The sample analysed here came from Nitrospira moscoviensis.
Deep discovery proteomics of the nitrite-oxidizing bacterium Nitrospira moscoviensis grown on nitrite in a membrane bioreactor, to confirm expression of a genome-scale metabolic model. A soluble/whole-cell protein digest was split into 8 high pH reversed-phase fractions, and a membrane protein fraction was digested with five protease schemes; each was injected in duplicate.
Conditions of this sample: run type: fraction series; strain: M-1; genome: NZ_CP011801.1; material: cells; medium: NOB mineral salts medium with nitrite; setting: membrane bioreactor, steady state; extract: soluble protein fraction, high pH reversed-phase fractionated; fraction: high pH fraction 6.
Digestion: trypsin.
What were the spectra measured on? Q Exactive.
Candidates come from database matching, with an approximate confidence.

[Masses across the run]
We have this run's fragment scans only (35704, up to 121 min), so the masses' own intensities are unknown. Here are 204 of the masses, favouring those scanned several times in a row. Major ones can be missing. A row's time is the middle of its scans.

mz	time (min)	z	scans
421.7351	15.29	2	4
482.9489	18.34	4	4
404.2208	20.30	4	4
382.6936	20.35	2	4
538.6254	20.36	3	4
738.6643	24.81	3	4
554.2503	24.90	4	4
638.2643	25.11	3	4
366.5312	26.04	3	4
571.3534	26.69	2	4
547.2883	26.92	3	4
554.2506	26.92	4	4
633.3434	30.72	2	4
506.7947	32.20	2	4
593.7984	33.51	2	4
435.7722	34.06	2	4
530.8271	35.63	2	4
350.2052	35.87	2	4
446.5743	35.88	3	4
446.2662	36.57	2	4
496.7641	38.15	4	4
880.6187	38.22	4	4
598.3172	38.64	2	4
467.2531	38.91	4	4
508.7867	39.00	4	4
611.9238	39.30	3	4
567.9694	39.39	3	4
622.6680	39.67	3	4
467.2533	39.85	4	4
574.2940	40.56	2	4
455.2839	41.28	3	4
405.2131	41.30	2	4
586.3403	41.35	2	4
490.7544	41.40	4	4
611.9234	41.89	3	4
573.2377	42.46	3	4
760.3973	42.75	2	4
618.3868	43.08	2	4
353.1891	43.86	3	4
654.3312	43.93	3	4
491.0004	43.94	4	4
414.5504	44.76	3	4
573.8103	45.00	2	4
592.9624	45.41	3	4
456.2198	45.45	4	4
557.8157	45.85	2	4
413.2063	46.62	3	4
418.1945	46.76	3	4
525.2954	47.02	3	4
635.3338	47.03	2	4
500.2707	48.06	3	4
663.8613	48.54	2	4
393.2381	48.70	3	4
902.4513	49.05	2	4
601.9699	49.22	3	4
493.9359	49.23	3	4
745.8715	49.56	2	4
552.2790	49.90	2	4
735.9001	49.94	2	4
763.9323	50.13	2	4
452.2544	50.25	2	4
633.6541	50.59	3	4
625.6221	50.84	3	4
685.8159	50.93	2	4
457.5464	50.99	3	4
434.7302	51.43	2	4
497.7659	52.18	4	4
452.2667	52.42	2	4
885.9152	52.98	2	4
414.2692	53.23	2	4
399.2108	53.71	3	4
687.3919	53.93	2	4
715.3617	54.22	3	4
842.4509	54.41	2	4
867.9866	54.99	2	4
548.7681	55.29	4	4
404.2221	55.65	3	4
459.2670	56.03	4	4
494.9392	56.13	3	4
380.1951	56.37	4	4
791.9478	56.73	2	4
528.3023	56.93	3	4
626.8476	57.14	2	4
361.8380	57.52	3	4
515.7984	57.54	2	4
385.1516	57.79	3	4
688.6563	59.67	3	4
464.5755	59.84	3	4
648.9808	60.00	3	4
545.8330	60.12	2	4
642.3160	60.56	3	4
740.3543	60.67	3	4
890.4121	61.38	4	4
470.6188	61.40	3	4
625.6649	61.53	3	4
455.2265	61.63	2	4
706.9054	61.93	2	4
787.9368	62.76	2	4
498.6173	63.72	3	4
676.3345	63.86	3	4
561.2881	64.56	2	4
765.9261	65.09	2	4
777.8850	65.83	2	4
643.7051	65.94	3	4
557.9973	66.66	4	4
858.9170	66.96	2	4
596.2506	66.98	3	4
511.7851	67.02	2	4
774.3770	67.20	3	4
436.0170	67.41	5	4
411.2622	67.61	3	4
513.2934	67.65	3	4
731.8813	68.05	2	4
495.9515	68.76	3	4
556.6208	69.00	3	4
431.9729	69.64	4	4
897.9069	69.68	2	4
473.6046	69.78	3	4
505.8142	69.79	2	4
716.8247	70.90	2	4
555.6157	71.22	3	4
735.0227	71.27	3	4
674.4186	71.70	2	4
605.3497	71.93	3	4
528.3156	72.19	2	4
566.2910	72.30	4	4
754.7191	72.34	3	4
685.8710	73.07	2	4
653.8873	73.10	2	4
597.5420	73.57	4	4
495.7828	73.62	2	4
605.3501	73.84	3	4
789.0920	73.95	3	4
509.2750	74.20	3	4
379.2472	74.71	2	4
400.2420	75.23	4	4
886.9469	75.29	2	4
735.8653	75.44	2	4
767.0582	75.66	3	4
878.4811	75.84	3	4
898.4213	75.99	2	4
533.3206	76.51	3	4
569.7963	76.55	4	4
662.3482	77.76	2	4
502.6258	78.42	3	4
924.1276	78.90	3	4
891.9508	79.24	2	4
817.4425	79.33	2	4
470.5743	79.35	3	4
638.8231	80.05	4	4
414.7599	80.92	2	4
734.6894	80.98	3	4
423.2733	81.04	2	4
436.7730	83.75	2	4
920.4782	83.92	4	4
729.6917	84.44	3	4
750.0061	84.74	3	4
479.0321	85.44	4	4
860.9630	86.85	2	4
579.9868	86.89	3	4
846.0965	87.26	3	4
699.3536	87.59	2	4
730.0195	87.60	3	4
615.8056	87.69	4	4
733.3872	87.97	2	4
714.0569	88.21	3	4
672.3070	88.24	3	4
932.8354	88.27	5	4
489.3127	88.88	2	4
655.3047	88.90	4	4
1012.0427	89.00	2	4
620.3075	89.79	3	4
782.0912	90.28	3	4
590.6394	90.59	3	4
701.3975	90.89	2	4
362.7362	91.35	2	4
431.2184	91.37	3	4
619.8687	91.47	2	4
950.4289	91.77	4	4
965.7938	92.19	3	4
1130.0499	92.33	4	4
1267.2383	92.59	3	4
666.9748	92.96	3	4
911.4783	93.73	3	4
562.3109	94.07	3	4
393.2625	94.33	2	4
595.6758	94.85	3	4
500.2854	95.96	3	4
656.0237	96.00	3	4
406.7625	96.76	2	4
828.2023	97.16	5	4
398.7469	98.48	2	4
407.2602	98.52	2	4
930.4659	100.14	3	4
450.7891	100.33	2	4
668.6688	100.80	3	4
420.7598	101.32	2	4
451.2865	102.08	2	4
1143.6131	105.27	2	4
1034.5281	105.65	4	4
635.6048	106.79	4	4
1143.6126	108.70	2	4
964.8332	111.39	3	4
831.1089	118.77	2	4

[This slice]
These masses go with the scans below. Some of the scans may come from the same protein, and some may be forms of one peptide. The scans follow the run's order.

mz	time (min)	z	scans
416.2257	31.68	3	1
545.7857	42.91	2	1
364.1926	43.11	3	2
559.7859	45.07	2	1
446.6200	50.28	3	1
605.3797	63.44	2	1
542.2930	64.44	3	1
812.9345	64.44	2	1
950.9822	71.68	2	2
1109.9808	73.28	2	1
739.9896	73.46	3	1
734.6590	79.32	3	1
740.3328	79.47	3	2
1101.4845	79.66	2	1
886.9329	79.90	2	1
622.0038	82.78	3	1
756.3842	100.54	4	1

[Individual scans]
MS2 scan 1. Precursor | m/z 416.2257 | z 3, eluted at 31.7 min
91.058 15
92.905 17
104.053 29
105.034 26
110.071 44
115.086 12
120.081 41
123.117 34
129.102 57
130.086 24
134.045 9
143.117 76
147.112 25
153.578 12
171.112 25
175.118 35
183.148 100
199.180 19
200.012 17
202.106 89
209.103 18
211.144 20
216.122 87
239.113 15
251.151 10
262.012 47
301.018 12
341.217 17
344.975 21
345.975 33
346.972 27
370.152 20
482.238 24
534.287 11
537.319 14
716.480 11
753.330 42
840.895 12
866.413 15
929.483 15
Peptide candidates:
- GLIPIC[+57.0215]ASC[+57.0215]KK | fairly high, 90%
Fragment matches: 129.102 = y1-H2O, 130.086 = y1-NH3, 143.117 = a2, 147.112 = y1, 171.112 = b2, 482.238 = y8 2+, 753.330 = y6, 866.413 = y7

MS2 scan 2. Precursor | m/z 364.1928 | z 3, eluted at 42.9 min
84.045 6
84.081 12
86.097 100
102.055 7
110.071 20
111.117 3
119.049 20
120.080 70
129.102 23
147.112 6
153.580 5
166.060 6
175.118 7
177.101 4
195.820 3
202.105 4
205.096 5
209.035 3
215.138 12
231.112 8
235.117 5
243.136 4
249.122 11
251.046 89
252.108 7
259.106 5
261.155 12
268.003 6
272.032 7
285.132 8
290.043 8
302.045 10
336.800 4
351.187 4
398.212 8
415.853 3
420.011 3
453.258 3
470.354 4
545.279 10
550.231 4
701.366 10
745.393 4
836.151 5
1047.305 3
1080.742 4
Peptide candidates:
- LEFGVFHNK | high, 99%
Fragment matches: 84.045 = Imm-E-H2O, 84.081 = Imm-K-NH3, 86.097 = Imm-L/I, 102.055 = Imm-E, 110.071 = Imm-H, 120.080 = Imm-F, 129.102 = y1-H2O, 147.112 = y1, 177.101 = int(FG-CO), 205.096 = int(FG), 215.138 = a2, 243.136 = b2, 252.108 = int(HN), 261.155 = y2, 285.132 = int(FH), 351.187 = y6 2+, 398.212 = y3, 545.279 = y4, 701.366 = y6

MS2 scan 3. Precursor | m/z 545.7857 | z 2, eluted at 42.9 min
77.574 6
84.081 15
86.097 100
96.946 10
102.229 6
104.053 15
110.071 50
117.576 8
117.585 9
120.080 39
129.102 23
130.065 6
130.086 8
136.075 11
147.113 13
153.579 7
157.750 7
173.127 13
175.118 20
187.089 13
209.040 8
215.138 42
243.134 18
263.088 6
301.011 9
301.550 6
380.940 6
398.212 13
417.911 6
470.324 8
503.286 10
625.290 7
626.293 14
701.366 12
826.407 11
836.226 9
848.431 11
Same neutral mass as scan 2, in a different charge state and at about the same time. Recurring here: that scan's b2, y1, y3 and y6.
Peptide candidates:
- LEFGVFHNK | high, 98%
Fragment matches: 84.081 = Imm-K-NH3, 86.097 = Imm-L/I, 110.071 = Imm-H, 120.080 = Imm-F, 129.102 = y1-H2O, 130.086 = y1-NH3, 147.113 = y1, 215.138 = a2, 243.134 = b2, 398.212 = y3, 701.366 = y6, 848.431 = y7

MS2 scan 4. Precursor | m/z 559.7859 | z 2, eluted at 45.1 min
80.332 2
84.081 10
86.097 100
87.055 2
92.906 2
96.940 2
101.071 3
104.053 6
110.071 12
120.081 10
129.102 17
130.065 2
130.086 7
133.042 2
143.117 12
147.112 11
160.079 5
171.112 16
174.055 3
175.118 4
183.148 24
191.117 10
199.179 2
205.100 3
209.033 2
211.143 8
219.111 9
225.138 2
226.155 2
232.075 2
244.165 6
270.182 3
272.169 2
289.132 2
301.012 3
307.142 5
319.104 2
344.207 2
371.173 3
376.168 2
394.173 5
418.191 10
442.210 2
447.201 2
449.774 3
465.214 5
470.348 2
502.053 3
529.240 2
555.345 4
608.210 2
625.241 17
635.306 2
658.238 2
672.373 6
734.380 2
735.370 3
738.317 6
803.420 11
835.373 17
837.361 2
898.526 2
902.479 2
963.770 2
Against scan 1, the neutral mass is about 128.10 Da lighter. The peaks in common include that scan's b2 and y1. Moved by the same mass, divided by the ion's charge: that scan's y6 to 625.241 (y5 here), y7 to 738.317 (y6 here), y8 2+ to 418.191 (y7 2+ here).
Peptide candidates:
- GLIPIC[+57.0215]ASC[+57.0215]K | high, 99%
Fragment matches: 84.081 = Imm-K-NH3, 86.097 = Imm-L/I, 129.102 = y1-H2O, 130.086 = y1-NH3, 133.042 = Imm-C(cam), 143.117 = a2, 147.112 = y1, 171.112 = b2, 183.148 = int(IP-CO), 211.143 = int(IP), 232.075 = int(C[+57.0215]A), 289.132 = y2-H2O, 307.142 = y2, 319.104 = int(C[+57.0215]AS), 371.173 = int(PIC[+57.0215]), 394.173 = y3, 418.191 = y7 2+, 442.210 = int(PIC[+57.0215]A), 447.201 = y4-H2O, 465.214 = y4, 529.240 = int(PIC[+57.0215]AS), 608.210 = y5-NH3, 625.241 = y5, 738.317 = y6, 835.373 = y7

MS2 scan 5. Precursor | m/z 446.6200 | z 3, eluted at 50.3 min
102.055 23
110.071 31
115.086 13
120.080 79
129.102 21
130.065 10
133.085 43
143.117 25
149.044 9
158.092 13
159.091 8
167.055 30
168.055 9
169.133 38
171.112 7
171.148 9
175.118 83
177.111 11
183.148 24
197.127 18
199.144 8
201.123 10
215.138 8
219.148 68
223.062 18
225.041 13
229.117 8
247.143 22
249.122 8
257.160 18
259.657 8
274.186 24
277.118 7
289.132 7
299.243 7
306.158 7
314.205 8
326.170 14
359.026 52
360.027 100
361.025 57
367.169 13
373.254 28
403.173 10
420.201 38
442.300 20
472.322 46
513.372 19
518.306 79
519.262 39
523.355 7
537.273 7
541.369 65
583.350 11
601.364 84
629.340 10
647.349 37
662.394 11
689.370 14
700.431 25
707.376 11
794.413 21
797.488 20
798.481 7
Peptide candidates:
- KVTIVPVEVVVR | high, 99%
Fragment matches: 102.055 = Imm-E, 158.092 = y1-NH3, 175.118 = y1, 257.160 = y2-NH3, 274.186 = y2, 314.205 = int(VTI), 326.170 = int(PVE), 373.254 = y3, 442.300 = b4, 472.322 = y4, 513.372 = a5, 523.355 = b5-H2O, 541.369 = b5, 583.350 = y5-H2O, 601.364 = y5, 700.431 = y6, 797.488 = y7

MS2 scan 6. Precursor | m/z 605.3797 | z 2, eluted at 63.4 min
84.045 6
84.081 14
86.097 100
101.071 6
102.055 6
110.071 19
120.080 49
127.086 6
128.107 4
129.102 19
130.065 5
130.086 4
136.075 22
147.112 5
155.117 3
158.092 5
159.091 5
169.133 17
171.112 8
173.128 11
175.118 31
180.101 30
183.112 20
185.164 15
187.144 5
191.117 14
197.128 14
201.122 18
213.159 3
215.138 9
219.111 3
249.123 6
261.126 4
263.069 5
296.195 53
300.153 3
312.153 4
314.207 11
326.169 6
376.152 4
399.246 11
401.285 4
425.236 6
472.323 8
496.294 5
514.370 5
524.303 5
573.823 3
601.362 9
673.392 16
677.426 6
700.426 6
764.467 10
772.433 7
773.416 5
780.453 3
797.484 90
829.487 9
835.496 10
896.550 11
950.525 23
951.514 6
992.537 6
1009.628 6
Compared with scan 5, this peptide measures about 128.09 Da lighter. Recurring here: that scan's y1, y4, y5, y6 and y7. Moved by the same mass: scan 5's b4 to 314.207 (b3 here).
Peptide candidates:
- VTIVPVEVVVR | high, 99%
Fragment matches: 84.045 = Imm-E-H2O, 86.097 = Imm-L/I, 102.055 = Imm-E, 158.092 = y1-NH3, 169.133 = int(VP-CO), 173.128 = a2, 175.118 = y1, 183.112 = b2-H2O, 185.164 = int(IV-CO), 187.144 = int(TI-CO), 197.128 = int(VP), 201.122 = b2, 213.159 = int(IV), 215.138 = int(TI), 296.195 = b3-H2O, 314.207 = b3, 326.169 = int(PVE), 399.246 = y7 2+, 425.236 = int(VPVE), 472.323 = y4, 524.303 = int(PVEVV), 601.362 = y5, 700.426 = y6, 780.453 = y7-NH3, 797.484 = y7, 896.550 = y8, 1009.628 = y9

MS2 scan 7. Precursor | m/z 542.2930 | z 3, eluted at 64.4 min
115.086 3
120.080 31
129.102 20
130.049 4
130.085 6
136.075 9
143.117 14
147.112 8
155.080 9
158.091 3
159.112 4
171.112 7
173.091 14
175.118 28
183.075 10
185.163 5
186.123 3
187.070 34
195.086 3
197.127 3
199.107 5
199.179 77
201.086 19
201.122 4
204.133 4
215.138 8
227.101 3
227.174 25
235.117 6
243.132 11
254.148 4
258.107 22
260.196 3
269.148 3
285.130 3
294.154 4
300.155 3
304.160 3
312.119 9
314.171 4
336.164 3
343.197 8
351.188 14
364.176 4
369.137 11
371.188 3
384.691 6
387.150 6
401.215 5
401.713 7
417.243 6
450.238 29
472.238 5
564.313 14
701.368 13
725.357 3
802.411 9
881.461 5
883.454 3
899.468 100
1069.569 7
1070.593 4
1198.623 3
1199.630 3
Peptide candidates:
- LLEAEGIPTHFIER | high, 99%
Fragment matches: 120.080 = Imm-F, 143.117 = int(GI-CO), 158.091 = y1-NH3, 171.112 = int(GI), 173.091 = int(EA-CO), 175.118 = y1, 183.075 = int(EA-H2O), 187.070 = int(EG), 199.107 = int(PT), 199.179 = a2, 201.086 = int(EA), 215.138 = int(LE-CO), 227.174 = b2, 243.132 = int(LE), 258.107 = int(AEG), 285.130 = int(HF), 300.155 = int(EGI), 304.160 = y2, 314.171 = int(LEA), 336.164 = int(PTH), 351.188 = y5 2+, 371.188 = int(AEGI), 387.150 = int(EAEG), 401.713 = y6 2+, 417.243 = y3, 450.238 = y7 2+, 564.313 = y4, 701.368 = y5, 725.357 = int(PTHFIE), 802.411 = y6, 881.461 = y7-H2O, 899.468 = y7, 1069.569 = y9, 1198.623 = y10, 1199.630 = y10 13C

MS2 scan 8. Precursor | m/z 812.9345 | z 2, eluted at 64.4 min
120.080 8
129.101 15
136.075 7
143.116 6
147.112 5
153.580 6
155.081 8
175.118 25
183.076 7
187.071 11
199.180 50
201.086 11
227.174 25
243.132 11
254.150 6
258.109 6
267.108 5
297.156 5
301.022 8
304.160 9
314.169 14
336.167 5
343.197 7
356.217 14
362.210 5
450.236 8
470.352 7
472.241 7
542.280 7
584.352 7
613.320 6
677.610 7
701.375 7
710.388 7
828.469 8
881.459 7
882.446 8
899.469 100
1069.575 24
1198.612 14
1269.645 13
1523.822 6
The same neutral mass as scan 7, at another charge and at about the same time. The peaks in common include that scan's b2, y1, y2, y5, y7, y7 2+, y9 and y10.
Peptide candidates:
- LLEAEGIPTHFIER | high, 99%
Fragment matches: 120.080 = Imm-F, 175.118 = y1, 183.076 = int(EA-H2O), 187.071 = int(EG), 199.180 = a2, 201.086 = int(EA), 227.174 = b2, 243.132 = int(LE), 258.109 = int(AEG), 304.160 = y2, 314.169 = int(LEA), 336.167 = int(PTH), 356.217 = b3, 450.236 = y7 2+, 613.320 = b6, 701.375 = y5, 881.459 = y7-H2O, 882.446 = y7-NH3, 899.469 = y7, 1069.575 = y9, 1198.612 = y10, 1269.645 = y11

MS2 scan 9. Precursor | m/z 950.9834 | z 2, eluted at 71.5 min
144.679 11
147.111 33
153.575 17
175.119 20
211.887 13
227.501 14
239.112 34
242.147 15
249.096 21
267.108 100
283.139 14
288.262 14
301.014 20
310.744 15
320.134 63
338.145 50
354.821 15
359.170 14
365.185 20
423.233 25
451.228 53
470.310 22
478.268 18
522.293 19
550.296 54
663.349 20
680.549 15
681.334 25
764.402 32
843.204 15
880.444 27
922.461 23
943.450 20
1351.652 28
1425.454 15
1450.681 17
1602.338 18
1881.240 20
Peptide candidates:
- HEAIVMQAVSATGQLMSK | high, 99%
Fragment matches: 147.111 = y1, 239.112 = a2, 242.147 = int(QL), 249.096 = b2-H2O, 267.108 = b2, 320.134 = b3-H2O, 338.145 = b3, 365.185 = y3, 423.233 = a4, 451.228 = b4, 478.268 = y4, 550.296 = b5, 663.349 = y6, 681.334 = b6, 764.402 = y7, 880.444 = b8, 922.461 = y9, 1351.652 = y13

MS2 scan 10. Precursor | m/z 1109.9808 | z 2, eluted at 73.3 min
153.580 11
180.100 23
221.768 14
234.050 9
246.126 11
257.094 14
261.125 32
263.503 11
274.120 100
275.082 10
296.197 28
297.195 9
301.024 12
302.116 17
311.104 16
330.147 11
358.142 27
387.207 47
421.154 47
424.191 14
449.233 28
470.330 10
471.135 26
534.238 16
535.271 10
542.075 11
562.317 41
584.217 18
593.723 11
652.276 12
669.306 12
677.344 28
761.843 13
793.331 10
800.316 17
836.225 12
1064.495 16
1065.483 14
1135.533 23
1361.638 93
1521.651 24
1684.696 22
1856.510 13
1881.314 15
Peptide candidates:
- LC[+57.0215]IM[+15.9949]YC[+57.0215]PEANC[+57.0215]LDLNSTK with an M+1 precursor | high, 99%
Fragment matches: 246.126 = a2, 261.125 = int(IM[+15.9949]), 274.120 = b2, 311.104 = int(M[+15.9949]Y), 387.207 = b3, 421.154 = int(C[+57.0215]IM[+15.9949]), 424.191 = int(IM[+15.9949]Y), 449.233 = y4, 471.135 = int(M[+15.9949]YC[+57.0215]), 534.238 = b4, 562.317 = y5, 584.217 = int(C[+57.0215]IM[+15.9949]Y), 677.344 = y6, 793.331 = b6-CH4SO, 1064.495 = y9, 1135.533 = y10, 1361.638 = y12, 1521.651 = y13

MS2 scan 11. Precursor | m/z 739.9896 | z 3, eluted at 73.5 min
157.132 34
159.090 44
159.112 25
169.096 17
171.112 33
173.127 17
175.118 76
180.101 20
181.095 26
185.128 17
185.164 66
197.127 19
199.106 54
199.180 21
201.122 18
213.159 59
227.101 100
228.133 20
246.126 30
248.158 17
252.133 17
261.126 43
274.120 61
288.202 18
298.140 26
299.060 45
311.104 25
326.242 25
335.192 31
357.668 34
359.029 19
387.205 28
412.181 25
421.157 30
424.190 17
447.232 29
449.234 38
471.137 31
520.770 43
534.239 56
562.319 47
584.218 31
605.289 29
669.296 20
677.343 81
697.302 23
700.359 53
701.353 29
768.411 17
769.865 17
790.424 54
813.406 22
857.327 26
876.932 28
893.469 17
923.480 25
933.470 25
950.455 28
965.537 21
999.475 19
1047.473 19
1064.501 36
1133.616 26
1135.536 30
Peptide candidates:
- LC[+57.0215]IM[+15.9949]YC[+57.0215]PEANC[+57.0215]LDLNSTK | high, 99%
Fragment matches: 246.126 = a2, 248.158 = y2, 274.120 = b2, 298.140 = int(PEA), 335.192 = y3, 387.205 = b3, 412.181 = int(PEAN), 421.157 = int(C[+57.0215]IM[+15.9949]), 424.190 = int(IM[+15.9949]Y), 449.234 = y4, 471.137 = int(M[+15.9949]YC[+57.0215]), 534.239 = b4, 562.319 = y5, 584.218 = int(C[+57.0215]IM[+15.9949]Y), 677.343 = y6, 697.302 = b5, 790.424 = y7, 857.327 = b6, 950.455 = y8, 1047.473 = y9-NH3, 1064.501 = y9, 1135.536 = y10

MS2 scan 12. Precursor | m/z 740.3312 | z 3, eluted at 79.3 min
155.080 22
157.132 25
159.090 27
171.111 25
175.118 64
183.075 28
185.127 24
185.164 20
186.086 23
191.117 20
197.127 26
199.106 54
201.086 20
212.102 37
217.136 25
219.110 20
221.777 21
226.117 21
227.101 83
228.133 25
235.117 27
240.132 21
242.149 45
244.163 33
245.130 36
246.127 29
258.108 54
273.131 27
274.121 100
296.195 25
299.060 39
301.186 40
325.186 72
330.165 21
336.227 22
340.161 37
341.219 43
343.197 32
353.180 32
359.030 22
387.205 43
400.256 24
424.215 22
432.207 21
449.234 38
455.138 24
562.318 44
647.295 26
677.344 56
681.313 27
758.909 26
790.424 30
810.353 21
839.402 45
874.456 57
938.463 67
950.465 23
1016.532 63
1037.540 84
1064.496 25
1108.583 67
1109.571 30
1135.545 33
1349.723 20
Peptide candidates:
- LC[+57.0215]IM[+15.9949]YC[+57.0215]PEANC[+57.0215]LDLNSTK with an M+1 precursor | fairly high, 90%
Fragment matches: 246.127 = a2, 274.121 = b2, 330.165 = y6-H2O 2+, 387.205 = b3, 432.207 = y4-NH3, 449.234 = y4, 562.318 = y5, 677.344 = y6, 681.313 = y12 2+, 790.424 = y7, 950.465 = y8, 1064.496 = y9, 1135.545 = y10

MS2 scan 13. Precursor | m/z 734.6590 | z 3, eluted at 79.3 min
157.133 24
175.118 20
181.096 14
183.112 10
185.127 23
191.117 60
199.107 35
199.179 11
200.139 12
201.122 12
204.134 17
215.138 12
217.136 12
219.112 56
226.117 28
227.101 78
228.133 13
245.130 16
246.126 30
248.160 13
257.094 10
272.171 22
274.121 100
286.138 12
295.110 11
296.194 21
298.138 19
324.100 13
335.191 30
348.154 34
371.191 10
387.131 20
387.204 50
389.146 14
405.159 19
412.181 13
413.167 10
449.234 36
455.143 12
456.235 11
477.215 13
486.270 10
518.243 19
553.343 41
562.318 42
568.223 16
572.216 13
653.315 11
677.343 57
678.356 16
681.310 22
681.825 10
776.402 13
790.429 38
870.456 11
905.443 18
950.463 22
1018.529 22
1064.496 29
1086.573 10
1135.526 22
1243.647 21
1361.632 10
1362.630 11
Relative to scan 11, this peptide measures about 15.99 Da lighter. The peaks in common include scan 11's y3, y4, y5, y6, y7, y8, y9 and y10. Moved by the same mass: scan 11's b4 to 518.243, b5 to 681.310.
Peptide candidates:
- LC[+57.0215]IMYC[+57.0215]PEANC[+57.0215]LDLNSTK | high, 99%
Fragment matches: 246.126 = a2, 248.160 = y2, 274.121 = b2, 298.138 = int(PEA), 335.191 = y3, 387.131 = int(C[+57.0215]PE), 387.204 = b3, 389.146 = int(C[+57.0215]LD), 405.159 = int(C[+57.0215]IM), 412.181 = int(PEAN), 449.234 = y4, 455.143 = int(MYC[+57.0215]), 518.243 = b4, 562.318 = y5, 568.223 = int(C[+57.0215]IMY), 572.216 = int(PEANC[+57.0215]), 653.315 = a5, 677.343 = y6, 681.310 = b5, 790.429 = y7, 950.463 = y8, 1064.496 = y9, 1135.526 = y10, 1361.632 = y12, 1362.630 = y12 13C

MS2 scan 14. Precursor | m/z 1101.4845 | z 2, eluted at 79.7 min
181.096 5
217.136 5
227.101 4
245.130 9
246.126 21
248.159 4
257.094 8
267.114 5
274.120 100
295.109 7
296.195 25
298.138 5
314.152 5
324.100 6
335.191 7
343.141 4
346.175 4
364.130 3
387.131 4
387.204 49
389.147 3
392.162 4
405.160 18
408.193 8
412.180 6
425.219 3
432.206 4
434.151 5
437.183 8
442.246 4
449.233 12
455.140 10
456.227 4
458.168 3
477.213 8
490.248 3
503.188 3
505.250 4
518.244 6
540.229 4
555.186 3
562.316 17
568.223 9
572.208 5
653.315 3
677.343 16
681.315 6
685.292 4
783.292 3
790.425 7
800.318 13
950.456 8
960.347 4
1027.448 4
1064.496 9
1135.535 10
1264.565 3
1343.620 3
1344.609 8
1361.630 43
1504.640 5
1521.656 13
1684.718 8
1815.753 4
Same neutral mass as scan 13, at another charge and at about the same time. Shared peaks include that scan's y4, y5, y6, y7, y8, y9, y10 and y12.
Peptide candidates:
- LC[+57.0215]IMYC[+57.0215]PEANC[+57.0215]LDLNSTK | high, 99%
Fragment matches: 217.136 = int(IM-CO), 227.101 = int(PE), 245.130 = int(IM), 246.126 = a2, 248.159 = y2, 267.114 = int(MY-CO), 274.120 = b2, 295.109 = int(MY), 298.138 = int(PEA), 324.100 = int(YC[+57.0215]), 335.191 = y3, 387.131 = int(C[+57.0215]PE), 387.204 = b3, 389.147 = int(C[+57.0215]LD), 405.160 = int(C[+57.0215]IM), 408.193 = int(IMY), 412.180 = int(PEAN), 432.206 = y4-NH3, 449.233 = y4, 455.140 = int(MYC[+57.0215]), 458.168 = int(C[+57.0215]PEA), 490.248 = a4, 503.188 = int(NC[+57.0215]LD), 518.244 = b4, 562.316 = y5, 568.223 = int(C[+57.0215]IMY), 572.208 = int(PEANC[+57.0215]), 677.343 = y6, 685.292 = int(PEANC[+57.0215]L), 790.425 = y7, 950.456 = y8, 1064.496 = y9, 1135.535 = y10, 1343.620 = y12-H2O, 1344.609 = y12-NH3, 1361.630 = y12, 1504.640 = y13-NH3, 1521.656 = y13, 1684.718 = y14, 1815.753 = y15

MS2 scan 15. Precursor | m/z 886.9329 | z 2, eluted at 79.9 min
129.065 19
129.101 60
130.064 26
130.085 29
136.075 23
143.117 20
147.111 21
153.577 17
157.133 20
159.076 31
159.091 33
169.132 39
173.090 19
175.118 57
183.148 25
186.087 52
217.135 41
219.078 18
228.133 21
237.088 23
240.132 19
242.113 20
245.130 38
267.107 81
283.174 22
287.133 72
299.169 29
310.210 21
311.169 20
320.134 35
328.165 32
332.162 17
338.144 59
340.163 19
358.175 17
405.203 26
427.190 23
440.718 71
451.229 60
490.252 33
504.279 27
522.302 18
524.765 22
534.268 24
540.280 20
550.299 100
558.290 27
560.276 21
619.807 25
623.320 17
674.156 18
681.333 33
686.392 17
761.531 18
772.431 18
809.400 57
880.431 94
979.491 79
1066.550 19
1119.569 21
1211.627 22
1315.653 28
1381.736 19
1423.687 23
Relative to scan 9, the neutral mass is about 128.10 Da lighter. Recurring here: that scan's b2, b3, b4, b5, b6 and b8. Shifted by that mass: that scan's y3 to 237.088 (y2 here).
Peptide candidates:
- HEAIVMQAVSATGQLMS | high, 99%
Fragment matches: 159.076 = int(SA), 173.090 = int(AT), 186.087 = int(GQ), 217.135 = int(LM-CO), 219.078 = y2-H2O, 237.088 = y2, 245.130 = int(LM), 267.107 = b2, 287.133 = int(TGQ), 299.169 = int(QAV), 320.134 = b3-H2O, 332.162 = y3-H2O, 338.144 = b3, 440.718 = b8 2+, 451.229 = b4, 490.252 = b9 2+, 522.302 = a5, 524.765 = b10-H2O 2+, 550.299 = b5, 560.276 = b11-H2O 2+, 619.807 = b12 2+, 681.333 = b6, 809.400 = b7, 880.431 = b8, 979.491 = b9, 1119.569 = b11-H2O, 1423.687 = b14

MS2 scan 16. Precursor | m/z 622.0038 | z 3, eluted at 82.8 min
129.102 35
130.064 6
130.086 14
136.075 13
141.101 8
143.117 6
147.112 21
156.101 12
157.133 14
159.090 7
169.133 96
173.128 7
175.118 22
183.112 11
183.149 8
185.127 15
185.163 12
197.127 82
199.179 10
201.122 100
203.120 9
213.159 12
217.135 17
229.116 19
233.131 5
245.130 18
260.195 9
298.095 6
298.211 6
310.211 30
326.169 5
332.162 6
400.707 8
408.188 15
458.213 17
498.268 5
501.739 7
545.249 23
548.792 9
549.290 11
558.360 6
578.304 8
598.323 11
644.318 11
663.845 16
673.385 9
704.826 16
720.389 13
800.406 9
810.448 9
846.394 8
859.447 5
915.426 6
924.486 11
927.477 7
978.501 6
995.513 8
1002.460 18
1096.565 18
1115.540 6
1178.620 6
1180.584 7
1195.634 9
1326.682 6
Peptide candidates:
- DIPVIMVTANHDLANLK | high, 99%
Fragment matches: 129.102 = y1-H2O, 130.086 = y1-NH3, 147.112 = y1, 201.122 = a2, 229.116 = b2, 260.195 = y2, 310.211 = int(IPV), 326.169 = b3, 332.162 = int(MVT), 498.268 = y9 2+, 548.792 = y10 2+, 549.290 = y10 2+ 13C, 558.360 = y5, 598.323 = y11 2+, 663.845 = y12 2+, 673.385 = y6, 720.389 = y13 2+, 810.448 = y7, 859.447 = b16 2+, 924.486 = y8, 978.501 = y9-NH3, 995.513 = y9, 1096.565 = y10, 1178.620 = y11-NH3, 1195.634 = y11, 1326.682 = y12
Further peaks fit a co-eluting peptide: LDLKAEQEM[+15.9949]LALLSDGVVHC[+57.0215]TK (4+), giving 408.188 = y3, 545.249 = y4, 644.318 = y5, 800.406 = y7, 915.426 = y8, 927.477 = b8, 1002.460 = y9, 1115.540 = y10

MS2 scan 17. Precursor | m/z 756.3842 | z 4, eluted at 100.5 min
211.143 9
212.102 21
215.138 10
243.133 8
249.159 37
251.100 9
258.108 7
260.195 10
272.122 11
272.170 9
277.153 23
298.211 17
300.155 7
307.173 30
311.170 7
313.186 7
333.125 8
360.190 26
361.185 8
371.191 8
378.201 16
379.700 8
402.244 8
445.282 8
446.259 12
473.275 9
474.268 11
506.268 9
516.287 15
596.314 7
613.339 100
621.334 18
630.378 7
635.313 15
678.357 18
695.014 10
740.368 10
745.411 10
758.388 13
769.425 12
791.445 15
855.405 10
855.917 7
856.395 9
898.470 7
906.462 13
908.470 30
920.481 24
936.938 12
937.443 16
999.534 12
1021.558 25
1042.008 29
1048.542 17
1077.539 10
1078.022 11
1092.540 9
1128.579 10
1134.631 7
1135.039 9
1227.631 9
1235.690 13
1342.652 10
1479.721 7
Peptide candidates:
- LALAQTGVDAPLYTEHDVEGALHFLADR | high, 99%
Fragment matches: 258.108 = int(EGA), 272.122 = int(GVD), 298.211 = b3, 300.155 = int(LAD), 311.170 = y5 2+, 313.186 = int(LAQ), 360.190 = int(LYT-H2O), 361.185 = y3, 371.191 = y6-NH3 2+, 378.201 = int(LYT), 379.700 = y6 2+, 474.268 = y4, 621.334 = y5, 695.014 = y18 3+, 740.368 = y13 2+, 758.388 = y6, 855.405 = y15 2+, 936.938 = y16 2+, 937.443 = y16 2+ 13C, 999.534 = y9, 1042.008 = y18 2+, 1077.539 = y19 2+, 1128.579 = y10, 1135.039 = y20 2+, 1227.631 = y11, 1342.652 = y12, 1479.721 = y13

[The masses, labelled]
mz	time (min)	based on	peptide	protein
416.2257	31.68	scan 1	GLIPIC[+57.0215]ASC[+57.0215]KK	Response regulator (A0A0K2G9E1)
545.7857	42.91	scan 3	LEFGVFHNK	purC
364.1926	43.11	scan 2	LEFGVFHNK	purC
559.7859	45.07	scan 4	GLIPIC[+57.0215]ASC[+57.0215]K	Response regulator (A0A0K2G9E1)
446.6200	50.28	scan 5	KVTIVPVEVVVR	purC
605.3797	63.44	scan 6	VTIVPVEVVVR	purC
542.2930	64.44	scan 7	LLEAEGIPTHFIER	purC
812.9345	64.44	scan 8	LLEAEGIPTHFIER	purC
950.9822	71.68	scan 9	HEAIVMQAVSATGQLMSK	porE
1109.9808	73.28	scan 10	LC[+57.0215]IM[+15.9949]YC[+57.0215]PEANC[+57.0215]LDLNSTK with an M+1 precursor	porE
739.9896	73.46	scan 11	LC[+57.0215]IM[+15.9949]YC[+57.0215]PEANC[+57.0215]LDLNSTK	porE
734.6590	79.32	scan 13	LC[+57.0215]IMYC[+57.0215]PEANC[+57.0215]LDLNSTK	porE
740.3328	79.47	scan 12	LC[+57.0215]IM[+15.9949]YC[+57.0215]PEANC[+57.0215]LDLNSTK with an M+1 precursor	porE
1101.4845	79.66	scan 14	LC[+57.0215]IMYC[+57.0215]PEANC[+57.0215]LDLNSTK	porE
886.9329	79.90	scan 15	HEAIVMQAVSATGQLMS	porE
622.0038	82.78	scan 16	DIPVIMVTANHDLANLK	Response regulator (A0A0K2G9E1)
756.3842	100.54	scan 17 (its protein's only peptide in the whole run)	LALAQTGVDAPLYTEHDVEGALHFLADR	DNA-binding response regulator, CheY like (A0A0K2GAE5) (rests on one peptide)

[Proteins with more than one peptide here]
- Scans 1, 4 and 16: 3 peptides of Response regulator (NITMOv2_1124, A0A0K2G9E1). These scans cover residues 81-97 and 160-170 of its 212 residues.
- Scans 2, 3, 5, 6, 7 and 8: 4 peptides of Phosphoribosylaminoimidazole-succinocarboxamide synthase (purC, A0A0K2G9W0). These scans cover residues 61-74, 84-95 and 179-187 of its 235 residues.
- Scans 9, 10, 11, 12, 13, 14 and 15: 3 peptides of Pyruvate:ferredoxin oxidoreductase epsilon subunit (porE, A0A0K2G8E5). These scans cover residues 20-37 and 62-79 of its 92 residues.